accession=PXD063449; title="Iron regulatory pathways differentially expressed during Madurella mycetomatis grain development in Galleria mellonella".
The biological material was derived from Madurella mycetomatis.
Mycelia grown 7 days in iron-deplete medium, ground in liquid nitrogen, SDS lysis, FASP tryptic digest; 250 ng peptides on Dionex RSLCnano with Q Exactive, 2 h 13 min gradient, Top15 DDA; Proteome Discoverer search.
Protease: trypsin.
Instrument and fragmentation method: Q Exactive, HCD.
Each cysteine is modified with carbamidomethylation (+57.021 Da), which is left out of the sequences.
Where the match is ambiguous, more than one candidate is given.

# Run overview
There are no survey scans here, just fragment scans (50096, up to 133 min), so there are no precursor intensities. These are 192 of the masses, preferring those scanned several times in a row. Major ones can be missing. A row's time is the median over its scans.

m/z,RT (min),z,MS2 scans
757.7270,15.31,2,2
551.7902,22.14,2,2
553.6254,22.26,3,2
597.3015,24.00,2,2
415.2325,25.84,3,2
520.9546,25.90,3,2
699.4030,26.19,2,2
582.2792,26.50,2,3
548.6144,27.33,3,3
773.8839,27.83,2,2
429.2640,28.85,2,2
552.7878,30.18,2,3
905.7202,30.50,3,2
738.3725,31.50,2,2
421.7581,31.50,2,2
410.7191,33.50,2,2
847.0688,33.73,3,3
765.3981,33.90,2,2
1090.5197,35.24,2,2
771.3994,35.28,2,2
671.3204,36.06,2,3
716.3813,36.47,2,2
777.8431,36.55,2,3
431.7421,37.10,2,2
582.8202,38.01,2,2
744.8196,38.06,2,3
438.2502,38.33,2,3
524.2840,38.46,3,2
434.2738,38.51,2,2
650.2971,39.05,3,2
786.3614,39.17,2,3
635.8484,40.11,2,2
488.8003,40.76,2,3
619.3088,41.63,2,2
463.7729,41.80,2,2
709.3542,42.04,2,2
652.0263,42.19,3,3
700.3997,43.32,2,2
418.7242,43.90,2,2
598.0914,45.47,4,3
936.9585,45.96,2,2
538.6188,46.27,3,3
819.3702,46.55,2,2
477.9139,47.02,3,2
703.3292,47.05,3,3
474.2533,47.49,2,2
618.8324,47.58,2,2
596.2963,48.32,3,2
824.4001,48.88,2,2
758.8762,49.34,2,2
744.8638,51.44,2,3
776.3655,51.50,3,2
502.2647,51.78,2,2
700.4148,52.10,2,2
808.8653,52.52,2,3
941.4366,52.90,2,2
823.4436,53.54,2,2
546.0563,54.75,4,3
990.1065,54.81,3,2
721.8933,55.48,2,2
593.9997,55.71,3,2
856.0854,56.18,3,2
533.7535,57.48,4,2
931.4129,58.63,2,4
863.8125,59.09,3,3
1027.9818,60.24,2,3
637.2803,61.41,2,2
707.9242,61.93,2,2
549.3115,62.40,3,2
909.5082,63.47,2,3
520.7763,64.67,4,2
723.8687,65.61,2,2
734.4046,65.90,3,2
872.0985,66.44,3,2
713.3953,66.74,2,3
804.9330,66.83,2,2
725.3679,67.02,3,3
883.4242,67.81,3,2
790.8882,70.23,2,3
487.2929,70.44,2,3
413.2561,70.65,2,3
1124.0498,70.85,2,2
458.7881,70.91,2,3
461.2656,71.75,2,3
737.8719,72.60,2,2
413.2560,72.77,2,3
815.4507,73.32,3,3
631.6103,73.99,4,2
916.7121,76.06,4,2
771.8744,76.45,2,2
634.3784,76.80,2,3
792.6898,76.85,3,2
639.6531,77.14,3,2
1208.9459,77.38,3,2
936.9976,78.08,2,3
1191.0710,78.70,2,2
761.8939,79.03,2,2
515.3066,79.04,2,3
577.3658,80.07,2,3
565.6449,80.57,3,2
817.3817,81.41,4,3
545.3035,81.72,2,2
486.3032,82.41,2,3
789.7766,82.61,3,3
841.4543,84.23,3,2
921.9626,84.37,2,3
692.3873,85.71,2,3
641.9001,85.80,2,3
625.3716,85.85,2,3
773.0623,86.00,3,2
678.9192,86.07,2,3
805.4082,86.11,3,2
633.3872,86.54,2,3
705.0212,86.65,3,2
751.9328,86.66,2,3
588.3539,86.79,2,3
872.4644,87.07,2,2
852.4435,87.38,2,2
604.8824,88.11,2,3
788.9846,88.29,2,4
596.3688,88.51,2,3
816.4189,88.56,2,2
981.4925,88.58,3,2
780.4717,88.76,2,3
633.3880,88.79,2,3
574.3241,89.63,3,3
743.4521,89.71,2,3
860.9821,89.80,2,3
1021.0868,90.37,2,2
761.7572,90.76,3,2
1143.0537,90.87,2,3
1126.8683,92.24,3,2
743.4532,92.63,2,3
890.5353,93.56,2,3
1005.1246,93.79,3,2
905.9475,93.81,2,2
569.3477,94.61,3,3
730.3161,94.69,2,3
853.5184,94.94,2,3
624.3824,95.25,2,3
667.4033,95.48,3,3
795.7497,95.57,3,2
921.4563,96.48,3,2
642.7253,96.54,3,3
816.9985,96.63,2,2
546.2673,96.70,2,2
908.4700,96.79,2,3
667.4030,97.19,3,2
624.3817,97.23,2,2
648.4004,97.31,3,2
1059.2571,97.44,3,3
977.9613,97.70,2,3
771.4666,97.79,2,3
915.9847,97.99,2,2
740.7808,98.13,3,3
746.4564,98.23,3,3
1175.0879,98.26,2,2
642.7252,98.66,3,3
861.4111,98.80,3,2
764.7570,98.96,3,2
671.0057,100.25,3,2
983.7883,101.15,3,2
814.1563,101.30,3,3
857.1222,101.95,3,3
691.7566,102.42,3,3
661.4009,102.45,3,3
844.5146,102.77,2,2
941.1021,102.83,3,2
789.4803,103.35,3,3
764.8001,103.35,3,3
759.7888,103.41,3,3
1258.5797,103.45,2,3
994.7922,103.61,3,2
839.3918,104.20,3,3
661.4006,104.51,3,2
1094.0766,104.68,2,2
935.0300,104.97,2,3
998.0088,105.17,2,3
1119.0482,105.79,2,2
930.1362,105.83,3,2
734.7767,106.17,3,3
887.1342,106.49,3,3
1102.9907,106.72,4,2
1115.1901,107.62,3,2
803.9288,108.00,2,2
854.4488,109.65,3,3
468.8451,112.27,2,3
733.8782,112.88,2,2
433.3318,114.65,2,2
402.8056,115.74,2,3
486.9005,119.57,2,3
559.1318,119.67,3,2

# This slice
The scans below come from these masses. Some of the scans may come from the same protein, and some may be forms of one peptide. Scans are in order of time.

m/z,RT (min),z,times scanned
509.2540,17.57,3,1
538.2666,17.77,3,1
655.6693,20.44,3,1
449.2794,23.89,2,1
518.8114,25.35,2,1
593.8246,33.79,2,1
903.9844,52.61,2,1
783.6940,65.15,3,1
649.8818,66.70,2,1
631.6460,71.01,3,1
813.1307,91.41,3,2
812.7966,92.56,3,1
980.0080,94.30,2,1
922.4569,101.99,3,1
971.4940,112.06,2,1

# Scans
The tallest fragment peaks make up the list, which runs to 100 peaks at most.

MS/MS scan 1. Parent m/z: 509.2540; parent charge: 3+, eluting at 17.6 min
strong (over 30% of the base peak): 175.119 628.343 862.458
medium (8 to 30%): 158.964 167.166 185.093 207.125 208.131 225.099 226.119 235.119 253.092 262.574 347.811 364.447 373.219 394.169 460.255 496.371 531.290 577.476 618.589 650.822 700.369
Fragment ions: [(175.119, "y1 +R"), (373.219, "y3 +PT"), (460.255, "y4 +S"), (531.290, "y5 +A"), (628.343, "y6 +P"), (862.458, "y8 +PH"), (185.093, "internal SP"), (207.125, "internal PH-CO"), (225.099, "internal HS"), (226.119, "internal PQ"), (235.119, "internal PH"), (253.092, "internal DH")]
Candidate: VDHSPQPHPASPTR
P(correct): 0.90
Protein: 37S ribosomal protein YMR-31, mitochondrial (MMYC01_208710, A0A175VSK6)

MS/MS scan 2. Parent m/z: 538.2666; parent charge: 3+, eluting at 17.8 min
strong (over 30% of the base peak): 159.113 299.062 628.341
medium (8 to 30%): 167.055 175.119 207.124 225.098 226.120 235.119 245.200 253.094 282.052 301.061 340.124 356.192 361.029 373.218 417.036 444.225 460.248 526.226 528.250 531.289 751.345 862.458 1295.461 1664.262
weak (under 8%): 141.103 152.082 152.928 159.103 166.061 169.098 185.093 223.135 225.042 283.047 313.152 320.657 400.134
Relative to scan 1, this peptide measures about 87.04 Da heavier. The peaks in common include that scan's y1, y3, y4, y5, y6 and y8.
Fragment ions: [(175.119, "y1 +R"), (373.218, "y3 +PT"), (460.248, "y4 +S"), (531.289, "y5 +A"), (628.341, "y6 +P"), (862.458, "y8 +PH"), (526.226, "b5"), (751.345, "b7 +PQ"), (356.192, "y3-NH3"), (169.098, "b2-H2O"), (159.113, "a2"), (185.093, "internal SP"), (207.124, "internal PH-CO"), (225.098, "internal HS"), (226.120, "internal PQ"), (235.119, "internal PH"), (253.094, "internal DH"), (313.152, "internal SPQ"), (340.124, "internal DHS")]
Candidate: SVDHSPQPHPASPTR
P(correct): 0.99
Protein: 37S ribosomal protein YMR-31, mitochondrial (MMYC01_208710, A0A175VSK6)

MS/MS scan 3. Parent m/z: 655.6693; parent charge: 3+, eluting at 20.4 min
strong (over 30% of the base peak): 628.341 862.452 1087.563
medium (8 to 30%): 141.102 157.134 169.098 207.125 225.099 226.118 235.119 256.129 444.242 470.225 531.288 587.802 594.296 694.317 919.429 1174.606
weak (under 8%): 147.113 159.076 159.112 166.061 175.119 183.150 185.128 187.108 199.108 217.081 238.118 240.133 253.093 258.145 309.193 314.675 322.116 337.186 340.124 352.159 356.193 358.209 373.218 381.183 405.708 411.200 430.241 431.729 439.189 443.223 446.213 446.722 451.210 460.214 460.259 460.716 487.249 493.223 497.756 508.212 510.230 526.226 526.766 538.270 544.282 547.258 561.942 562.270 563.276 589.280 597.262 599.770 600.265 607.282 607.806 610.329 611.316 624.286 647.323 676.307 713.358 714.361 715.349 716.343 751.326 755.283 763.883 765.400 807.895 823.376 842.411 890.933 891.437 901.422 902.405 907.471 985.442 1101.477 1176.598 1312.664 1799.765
Relative to scan 2, this peptide measures about 352.21 Da heavier. Shared peaks include that scan's y1, y3, y5, y6 and y8.
Fragment ions: [(175.119, "y1 +R"), (373.218, "y3 +PT"), (531.288, "y5 +AS"), (628.341, "y6 +P"), (314.675, "y6++"), (765.400, "y7 +H"), (862.452, "y8 +P"), (431.729, "y8++"), (1087.563, "y10 +PQ"), (544.282, "y10++"), (1174.606, "y11 +S"), (587.802, "y11++"), (842.411, "y16++"), (561.942, "y16+++"), (890.933, "y17++ +P"), (594.296, "y17+++"), (185.128, "b2 +AI"), (356.193, "y3-NH3"), (443.223, "y4-NH3"), (610.329, "y6-H2O"), (611.316, "y6-NH3"), (487.249, "y9-NH3++"), (647.323, "y12-H2O++"), (157.134, "a2"), (141.102, "internal PA-CO"), (159.076, "internal AS"), (159.112, "internal SV-CO"), (169.098, "internal PA"), (187.108, "internal SV"), (199.108, "internal PT"), (207.125, "internal PH-CO"), (225.099, "internal HS"), (226.118, "internal PQ"), (235.119, "internal PH"), (238.118, "internal PAS-H2O"), (240.133, "internal ASV-H2O"), (253.093, "internal DH"), (256.129, "internal PAS"), (258.145, "internal ASV"), (322.116, "internal DHS-H2O"), (340.124, "internal DHS"), (352.159, "internal VDH"), (470.225, "internal PASVD"), (607.282, "internal PASVDH"), (891.437, "y17++ isotope")]
Candidate: AIPASVDHSPQPHPASPTR
P(correct): 0.99
Protein: 37S ribosomal protein YMR-31, mitochondrial (MMYC01_208710, A0A175VSK6)

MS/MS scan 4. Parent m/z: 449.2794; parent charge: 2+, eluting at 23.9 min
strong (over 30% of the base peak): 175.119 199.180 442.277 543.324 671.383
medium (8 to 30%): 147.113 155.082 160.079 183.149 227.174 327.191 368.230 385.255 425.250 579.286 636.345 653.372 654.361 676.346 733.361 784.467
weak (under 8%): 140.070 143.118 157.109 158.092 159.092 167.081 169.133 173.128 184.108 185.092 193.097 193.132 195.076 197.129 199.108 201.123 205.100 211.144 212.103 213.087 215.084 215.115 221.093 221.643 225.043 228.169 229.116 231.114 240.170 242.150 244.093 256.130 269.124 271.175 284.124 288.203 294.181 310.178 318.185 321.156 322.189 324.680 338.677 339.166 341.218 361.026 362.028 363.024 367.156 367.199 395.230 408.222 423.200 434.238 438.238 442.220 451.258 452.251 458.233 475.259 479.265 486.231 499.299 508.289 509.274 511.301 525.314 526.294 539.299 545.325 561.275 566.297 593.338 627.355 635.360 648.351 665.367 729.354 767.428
Fragment ions: [(175.119, "y1 +R"), (288.203, "y2 +I"), (385.255, "y3 +P"), (442.277, "y4 +G"), (221.643, "y4++"), (543.324, "y5 +T"), (671.383, "y6 +Q"), (784.467, "y7 +I"), (227.174, "b2 +II"), (157.109, "y1-H2O"), (158.092, "y1-NH3"), (271.175, "y2-NH3"), (368.230, "y3-NH3"), (425.250, "y4-NH3"), (525.314, "y5-H2O"), (526.294, "y5-NH3"), (653.372, "y6-H2O"), (654.361, "y6-NH3"), (327.191, "y6-H2O++"), (199.180, "a2"), (155.082, "internal GP"), (183.149, "internal PI-CO"), (211.144, "internal PI"), (242.150, "internal IQ"), (256.130, "internal TGP")]
Candidate: IIQTGPIR
P(correct): 0.99
Protein: Uncharacterized protein (MMYC01_200092, A0A150ASM1)

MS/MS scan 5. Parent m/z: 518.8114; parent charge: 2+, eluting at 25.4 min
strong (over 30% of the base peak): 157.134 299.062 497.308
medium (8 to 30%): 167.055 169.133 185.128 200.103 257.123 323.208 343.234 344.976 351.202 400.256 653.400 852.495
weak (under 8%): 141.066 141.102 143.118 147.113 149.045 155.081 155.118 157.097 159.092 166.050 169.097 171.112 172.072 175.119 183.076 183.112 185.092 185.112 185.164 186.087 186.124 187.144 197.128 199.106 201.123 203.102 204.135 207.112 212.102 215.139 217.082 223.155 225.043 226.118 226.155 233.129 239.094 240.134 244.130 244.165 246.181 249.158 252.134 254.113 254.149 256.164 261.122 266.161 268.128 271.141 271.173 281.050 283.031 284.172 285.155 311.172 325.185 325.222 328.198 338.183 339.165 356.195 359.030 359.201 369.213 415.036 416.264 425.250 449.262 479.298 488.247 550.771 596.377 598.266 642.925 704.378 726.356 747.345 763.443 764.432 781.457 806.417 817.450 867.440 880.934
Fragment ions: [(147.113, "y1 +K"), (246.181, "y2 +V"), (343.234, "y3 +P"), (400.256, "y4 +G"), (497.308, "y5 +P"), (249.158, "y5++"), (596.377, "y6 +V"), (653.400, "y7 +G"), (781.457, "y8 +Q"), (852.495, "y9 +A"), (185.128, "b2 +AI"), (256.164, "b3 +A"), (325.222, "y3-H2O"), (764.432, "y8-NH3"), (157.134, "a2"), (155.081, "internal PG"), (157.097, "internal GV"), (169.133, "internal VP-CO"), (186.087, "internal QG"), (197.128, "internal VP"), (200.103, "internal AQ"), (252.134, "internal PGP"), (254.149, "internal GVP"), (257.123, "internal AQG"), (285.155, "internal QGV"), (311.172, "internal GVPG"), (351.202, "internal VPGP"), (356.195, "internal AQGV")]
Candidate: AIAQGVPGPVK
P(correct): 0.99
Protein: Uncharacterized protein (MMYC01_200092, A0A150ASM1)

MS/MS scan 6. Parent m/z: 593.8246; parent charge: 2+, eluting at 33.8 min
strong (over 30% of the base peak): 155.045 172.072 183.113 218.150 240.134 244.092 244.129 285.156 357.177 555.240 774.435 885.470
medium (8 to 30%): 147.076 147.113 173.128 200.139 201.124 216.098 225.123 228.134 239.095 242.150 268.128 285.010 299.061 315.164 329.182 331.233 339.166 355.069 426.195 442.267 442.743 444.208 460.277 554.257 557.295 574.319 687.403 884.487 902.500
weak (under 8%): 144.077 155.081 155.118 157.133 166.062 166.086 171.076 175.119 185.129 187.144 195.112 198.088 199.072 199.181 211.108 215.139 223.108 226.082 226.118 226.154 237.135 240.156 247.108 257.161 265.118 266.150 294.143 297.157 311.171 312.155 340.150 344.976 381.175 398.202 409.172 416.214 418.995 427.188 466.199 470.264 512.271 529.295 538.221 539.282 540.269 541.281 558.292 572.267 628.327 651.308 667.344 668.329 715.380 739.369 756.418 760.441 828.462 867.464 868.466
Fragment ions: [(147.113, "y1 +K"), (218.150, "y2 +A"), (331.233, "y3 +L"), (460.277, "y4 +E"), (574.319, "y5 +N"), (687.403, "y6 +L"), (774.435, "y7 +S"), (902.500, "y8 +Q"), (172.072, "b2 +GN"), (285.156, "b3 +L"), (200.139, "y2-H2O"), (201.124, "y2-NH3"), (442.267, "y4-H2O"), (557.295, "y5-NH3"), (756.418, "y7-H2O"), (884.487, "y8-H2O"), (885.470, "y8-NH3"), (442.743, "y8-H2O++"), (155.045, "b2-NH3"), (268.128, "b3-NH3"), (144.077, "a2"), (257.161, "a3"), (157.133, "internal LA-CO"), (185.129, "internal LA"), (198.088, "internal QS-H2O"), (216.098, "internal QS"), (226.082, "internal NE-H2O"), (228.134, "internal NL"), (242.150, "internal LQ"), (244.092, "internal NE"), (297.157, "internal SLN-H2O"), (311.171, "internal LQS-H2O"), (315.164, "internal SLN"), (329.182, "internal LQS"), (339.166, "internal LNE-H2O"), (357.177, "internal LNE"), (444.208, "internal SLNE"), (470.264, "internal LNEL")]
Candidate: GNLQSLNELAK
P(correct): 0.99
Protein: Uncharacterized protein (MMYC01_200092, A0A150ASM1)

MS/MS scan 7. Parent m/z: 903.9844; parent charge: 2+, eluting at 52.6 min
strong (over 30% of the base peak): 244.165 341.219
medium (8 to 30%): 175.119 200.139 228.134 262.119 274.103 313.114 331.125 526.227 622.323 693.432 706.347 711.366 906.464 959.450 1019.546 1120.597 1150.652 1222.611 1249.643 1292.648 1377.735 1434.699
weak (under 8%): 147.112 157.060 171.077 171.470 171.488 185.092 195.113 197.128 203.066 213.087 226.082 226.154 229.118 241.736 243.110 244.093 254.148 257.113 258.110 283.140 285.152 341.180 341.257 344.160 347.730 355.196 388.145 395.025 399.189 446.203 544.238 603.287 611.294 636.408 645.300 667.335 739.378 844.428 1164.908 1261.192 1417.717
Fragment ions: [(147.112, "y1 +K"), (244.165, "y2 +P"), (341.219, "y3 +P"), (636.408, "y6 +PVV"), (693.432, "y7 +G"), (1150.652, "y12"), (203.066, "b2 +SD"), (274.103, "b3 +A"), (331.125, "b4 +G"), (544.238, "b7 +VGG"), (226.154, "y2-H2O"), (313.114, "b4-H2O"), (526.227, "b7-H2O"), (244.093, "internal DAG"), (254.148, "internal GPV")]
Candidate: SDAGVGGIAGSELGPVVPPK
P(correct): 0.99
Protein: 37S ribosomal protein YMR-31, mitochondrial (MMYC01_208710, A0A175VSK6)
Probable second peptide in the scan: NIFGGAETLTVNASTGTR [z=2] - y1 175.119, b2 228.134, y7 706.347, y9 906.464, y10 1019.546, y11 1120.597, y12 1249.643

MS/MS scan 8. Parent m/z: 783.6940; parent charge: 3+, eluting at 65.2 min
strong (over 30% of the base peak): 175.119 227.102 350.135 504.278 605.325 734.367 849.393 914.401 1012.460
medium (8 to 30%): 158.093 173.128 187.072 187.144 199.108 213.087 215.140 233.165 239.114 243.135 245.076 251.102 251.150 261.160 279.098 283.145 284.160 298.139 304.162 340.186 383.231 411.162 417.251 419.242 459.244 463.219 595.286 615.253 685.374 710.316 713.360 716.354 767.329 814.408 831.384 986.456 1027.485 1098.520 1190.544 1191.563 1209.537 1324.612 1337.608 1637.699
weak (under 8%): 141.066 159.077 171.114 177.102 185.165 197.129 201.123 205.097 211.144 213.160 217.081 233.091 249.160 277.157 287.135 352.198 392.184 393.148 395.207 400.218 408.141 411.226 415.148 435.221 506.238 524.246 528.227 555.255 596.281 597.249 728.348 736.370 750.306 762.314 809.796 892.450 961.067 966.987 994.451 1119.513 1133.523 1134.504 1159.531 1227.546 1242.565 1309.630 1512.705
Fragment ions: [(175.119, "y1 +R"), (304.162, "y2 +E"), (417.251, "y3 +L"), (504.278, "y4 +S"), (605.325, "y5 +T"), (734.367, "y6 +E"), (849.393, "y7 +D"), (1012.460, "y8 +Y"), (1159.531, "y9 +F"), (187.072, "b2 +AD"), (350.135, "b3 +Y"), (463.219, "b4 +I"), (713.360, "b6 +IH"), (814.408, "b7 +T"), (986.456, "b9 +GD"), (1133.523, "b10 +F"), (1190.544, "b11 +G"), (1337.608, "b12 +F"), (158.093, "y1-NH3"), (287.135, "y2-NH3"), (400.218, "y3-NH3"), (716.354, "y6-H2O"), (831.384, "y7-H2O"), (994.451, "y8-H2O"), (914.401, "b16-H2O++"), (159.077, "a2"), (435.221, "a4"), (173.128, "internal SL-CO"), (177.102, "internal FG-CO"), (201.123, "internal SL"), (205.097, "internal FG"), (217.081, "internal DE-CO"), (239.114, "internal HT"), (245.076, "internal DE"), (249.160, "internal YI-CO"), (251.102, "internal DY-CO"), (251.150, "internal IH"), (277.157, "internal YI"), (279.098, "internal DY"), (352.198, "internal IHT"), (392.184, "internal DYI"), (408.141, "internal YDE"), (411.162, "internal HTGD")]
Candidate: ADYIIHTGDFGFYDETSLER
P(correct): 0.99
Protein: Uncharacterized protein (MMYC01_200092, A0A150ASM1)
Probable second peptide in the scan: ELPEALFGDAEYGR [z=2] - b2 243.135, b3 340.186, y3 395.207, y4 524.246, y5 595.286, y7 767.329, y9 1027.485, y10 1098.520, y12 1324.612

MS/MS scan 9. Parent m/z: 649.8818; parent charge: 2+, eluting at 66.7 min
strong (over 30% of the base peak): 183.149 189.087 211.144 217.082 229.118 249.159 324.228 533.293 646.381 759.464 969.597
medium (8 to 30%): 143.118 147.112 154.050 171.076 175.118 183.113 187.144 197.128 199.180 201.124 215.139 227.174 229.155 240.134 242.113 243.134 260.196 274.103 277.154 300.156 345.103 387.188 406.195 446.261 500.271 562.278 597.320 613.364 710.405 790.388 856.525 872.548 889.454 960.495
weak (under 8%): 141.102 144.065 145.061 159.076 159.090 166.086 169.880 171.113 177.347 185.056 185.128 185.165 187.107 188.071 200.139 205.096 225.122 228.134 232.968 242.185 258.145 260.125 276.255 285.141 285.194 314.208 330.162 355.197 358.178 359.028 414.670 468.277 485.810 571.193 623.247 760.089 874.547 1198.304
Fragment ions: [(147.112, "y1 +K"), (260.196, "y2 +L"), (446.261, "y4 +GE"), (533.293, "y5 +S"), (646.381, "y6 +I"), (759.464, "y7 +L"), (872.548, "y8 +L"), (969.597, "y9 +P"), (217.082, "b2 +SE"), (330.162, "b3 +L"), (242.185, "y2-H2O"), (189.087, "a2"), (240.134, "internal ISG-H2O"), (258.145, "internal ISG"), (274.103, "internal SGE"), (300.156, "internal GEL"), (314.208, "internal LIS"), (324.228, "internal LPL"), (387.188, "internal ISGE")]
Candidate: SELPLLISGELK
P(correct): 0.99
Protein: Uncharacterized protein (MMYC01_200092, A0A150ASM1)

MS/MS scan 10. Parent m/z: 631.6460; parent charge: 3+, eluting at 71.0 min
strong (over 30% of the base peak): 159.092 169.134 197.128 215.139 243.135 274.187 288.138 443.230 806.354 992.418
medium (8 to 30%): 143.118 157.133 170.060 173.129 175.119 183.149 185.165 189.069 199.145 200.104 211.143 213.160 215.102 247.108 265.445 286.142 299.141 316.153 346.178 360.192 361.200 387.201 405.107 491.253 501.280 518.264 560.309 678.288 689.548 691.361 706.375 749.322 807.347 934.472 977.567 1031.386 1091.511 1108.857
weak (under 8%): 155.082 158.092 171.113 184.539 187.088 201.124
Fragment ions: [(175.119, "y1 +R"), (274.187, "y2 +V"), (518.264, "y4 +ED"), (678.288, "y5 +C"), (749.322, "y6 +A"), (806.354, "y7 +G"), (992.418, "y8 +W"), (1091.511, "y9 +V"), (243.135, "b2 +LE"), (158.092, "y1-NH3"), (215.139, "a2"), (169.134, "internal VP-CO"), (173.129, "internal TV-CO"), (197.128, "internal VP"), (201.124, "internal TV"), (215.102, "internal DV"), (360.192, "internal PVY"), (387.201, "internal TVW"), (405.107, "internal CED"), (560.309, "internal PVYTV"), (159.092, "immonium W")]
Candidate: LEVPVYTVWGACEDVR
P(correct): 0.99
Protein: Uncharacterized protein (MMYC01_200092, A0A150ASM1)

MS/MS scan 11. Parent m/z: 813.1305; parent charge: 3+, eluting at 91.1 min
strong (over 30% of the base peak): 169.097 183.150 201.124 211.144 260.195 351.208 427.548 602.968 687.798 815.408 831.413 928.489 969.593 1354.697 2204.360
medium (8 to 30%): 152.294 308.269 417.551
Fragment ions: [(260.195, "y2 +LK"), (969.593, "y9"), (815.408, "b7"), (928.489, "b8 +L"), (1354.697, "b12"), (183.150, "internal LP-CO"), (201.124, "internal LS"), (211.144, "internal LP")]
Candidate: TRFPPSELPLSELPLLISGELK selected as M+1
P(correct): 0.60
Protein: Uncharacterized protein (MMYC01_200092, A0A150ASM1), if the peptide is right

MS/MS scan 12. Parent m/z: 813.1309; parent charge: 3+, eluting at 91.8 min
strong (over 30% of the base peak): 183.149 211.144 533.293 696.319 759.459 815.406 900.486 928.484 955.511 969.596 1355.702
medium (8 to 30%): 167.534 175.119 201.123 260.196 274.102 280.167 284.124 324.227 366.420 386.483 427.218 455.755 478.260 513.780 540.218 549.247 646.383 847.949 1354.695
Fragment ions: [(260.196, "y2 +LK"), (533.293, "y5 +SGE"), (759.459, "y7 +LI"), (969.596, "y9 +PL"), (815.406, "b7"), (928.484, "b8 +L"), (1354.695, "b12"), (900.486, "a8"), (183.149, "internal LP-CO"), (201.123, "internal LS"), (211.144, "internal LP"), (274.102, "internal SGE"), (324.227, "internal LPL"), (427.218, "internal PSEL"), (1355.702, "b12 isotope")]
Candidate: TRFPPSELPLSELPLLISGELK selected as M+1
P(correct): 0.90
Protein: Uncharacterized protein (MMYC01_200092, A0A150ASM1)

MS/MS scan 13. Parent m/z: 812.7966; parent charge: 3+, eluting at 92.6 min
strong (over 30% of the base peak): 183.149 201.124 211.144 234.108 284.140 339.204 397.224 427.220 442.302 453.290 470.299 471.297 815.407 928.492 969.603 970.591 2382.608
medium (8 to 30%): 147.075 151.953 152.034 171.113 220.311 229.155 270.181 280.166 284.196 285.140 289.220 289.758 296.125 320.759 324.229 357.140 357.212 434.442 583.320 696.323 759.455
Fragment ions: [(759.455, "y7"), (969.603, "y9 +PL"), (815.407, "b7"), (928.492, "b8 +L"), (324.229, "internal LPL"), (427.220, "internal PSEL")]
Candidate: TRFPPSELPLSELPLLISGELK
P(correct): 0.60
Protein: Uncharacterized protein (MMYC01_200092, A0A150ASM1), if the peptide is right

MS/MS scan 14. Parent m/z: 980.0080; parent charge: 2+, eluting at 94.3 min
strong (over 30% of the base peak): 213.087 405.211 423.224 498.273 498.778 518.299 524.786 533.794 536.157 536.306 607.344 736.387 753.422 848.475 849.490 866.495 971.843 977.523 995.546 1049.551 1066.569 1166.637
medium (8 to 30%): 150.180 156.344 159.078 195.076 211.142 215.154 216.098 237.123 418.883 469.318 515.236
Fragment ions: [(237.123, "y2 +FA"), (753.422, "b7"), (866.495, "b8 +I"), (995.546, "b9 +E"), (1066.569, "b10 +A"), (423.224, "b4-NH3"), (536.306, "b5-NH3"), (607.344, "b6-NH3"), (736.387, "b7-NH3"), (848.475, "b8-H2O"), (977.523, "b9-H2O"), (1049.551, "b10-NH3"), (159.078, "internal TG"), (211.142, "internal PL"), (216.098, "internal TGG")]
Candidate: QPLTLAEIEAVETGGAAAFA
P(correct): 0.90
Protein: 37S ribosomal protein YMR-31, mitochondrial (MMYC01_208710, A0A175VSK6)

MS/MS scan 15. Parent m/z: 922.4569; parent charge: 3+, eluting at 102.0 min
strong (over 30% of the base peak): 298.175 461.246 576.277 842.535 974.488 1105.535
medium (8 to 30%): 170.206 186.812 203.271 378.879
Fragment ions: [(461.246, "y4"), (576.277, "y5 +D"), (974.488, "y9"), (1105.535, "y10 +M"), (298.175, "b3-H2O")]
Candidate: TTIAGGQGTMWTTLLQMGELVDTANR
P(correct): 0.60
Protein: Uncharacterized protein (MMYC01_200092, A0A150ASM1), if the peptide is right

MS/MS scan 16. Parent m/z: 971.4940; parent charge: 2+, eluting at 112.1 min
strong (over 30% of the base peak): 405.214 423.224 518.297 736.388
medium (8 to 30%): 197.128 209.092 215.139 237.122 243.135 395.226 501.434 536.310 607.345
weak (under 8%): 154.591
Fragment ions: [(237.122, "y2 +FA"), (209.092, "b2 +[-17.0265]-QP"), (423.224, "b4 +LT"), (536.310, "b5 +L"), (607.345, "b6 +A"), (736.388, "b7 +E"), (405.214, "b4-H2O"), (518.297, "b5-H2O"), (395.226, "a4"), (197.128, "internal LT-H2O"), (215.139, "internal LT"), (243.135, "internal EI")]
Candidate: [-17.0265]-QPLTLAEIEAVETGGAAAFA
P(correct): 0.90
Protein: 37S ribosomal protein YMR-31, mitochondrial (MMYC01_208710, A0A175VSK6)

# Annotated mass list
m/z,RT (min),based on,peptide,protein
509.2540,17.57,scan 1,VDHSPQPHPASPTR,"37S ribosomal protein YMR-31, mitochondrial (A0A175VSK6)"
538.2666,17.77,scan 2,SVDHSPQPHPASPTR,"37S ribosomal protein YMR-31, mitochondrial (A0A175VSK6)"
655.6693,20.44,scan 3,AIPASVDHSPQPHPASPTR,"37S ribosomal protein YMR-31, mitochondrial (A0A175VSK6)"
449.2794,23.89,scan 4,IIQTGPIR,Uncharacterized protein (A0A150ASM1)
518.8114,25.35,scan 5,AIAQGVPGPVK,Uncharacterized protein (A0A150ASM1)
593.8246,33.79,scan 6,GNLQSLNELAK,Uncharacterized protein (A0A150ASM1)
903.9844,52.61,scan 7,SDAGVGGIAGSELGPVVPPK,"37S ribosomal protein YMR-31, mitochondrial (A0A175VSK6)"
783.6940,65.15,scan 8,ADYIIHTGDFGFYDETSLER,Uncharacterized protein (A0A150ASM1)
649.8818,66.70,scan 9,SELPLLISGELK,Uncharacterized protein (A0A150ASM1)
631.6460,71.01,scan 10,LEVPVYTVWGACEDVR,Uncharacterized protein (A0A150ASM1)
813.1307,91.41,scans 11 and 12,TRFPPSELPLSELPLLISGELK selected as M+1,Uncharacterized protein (A0A150ASM1)
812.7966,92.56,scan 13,TRFPPSELPLSELPLLISGELK (uncertain),"Uncharacterized protein (A0A150ASM1), if the peptide is right"
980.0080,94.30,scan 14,QPLTLAEIEAVETGGAAAFA,"37S ribosomal protein YMR-31, mitochondrial (A0A175VSK6)"
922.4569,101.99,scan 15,TTIAGGQGTMWTTLLQMGELVDTANR (uncertain),"Uncharacterized protein (A0A150ASM1), if the peptide is right"
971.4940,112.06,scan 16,[-17.0265]-QPLTLAEIEAVETGGAAAFA,"37S ribosomal protein YMR-31, mitochondrial (A0A175VSK6)"

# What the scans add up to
- Scans 1, 2, 3, 7, 14 and 16: 5 peptides of 37S ribosomal protein YMR-31, mitochondrial (MMYC01_208710, A0A175VSK6). These scans cover residues 27-45, 79-98 and 114-133 of its 133 residues.
- Scans 4, 5, 6, 8, 9, 10 and 12: 7 peptides of Uncharacterized protein (MMYC01_200092, A0A150ASM1). These scans cover residues 25-32, 41-51, 55-74 and 97-145 of its 669 residues. Scans 11, 13 and 15 may belong here too.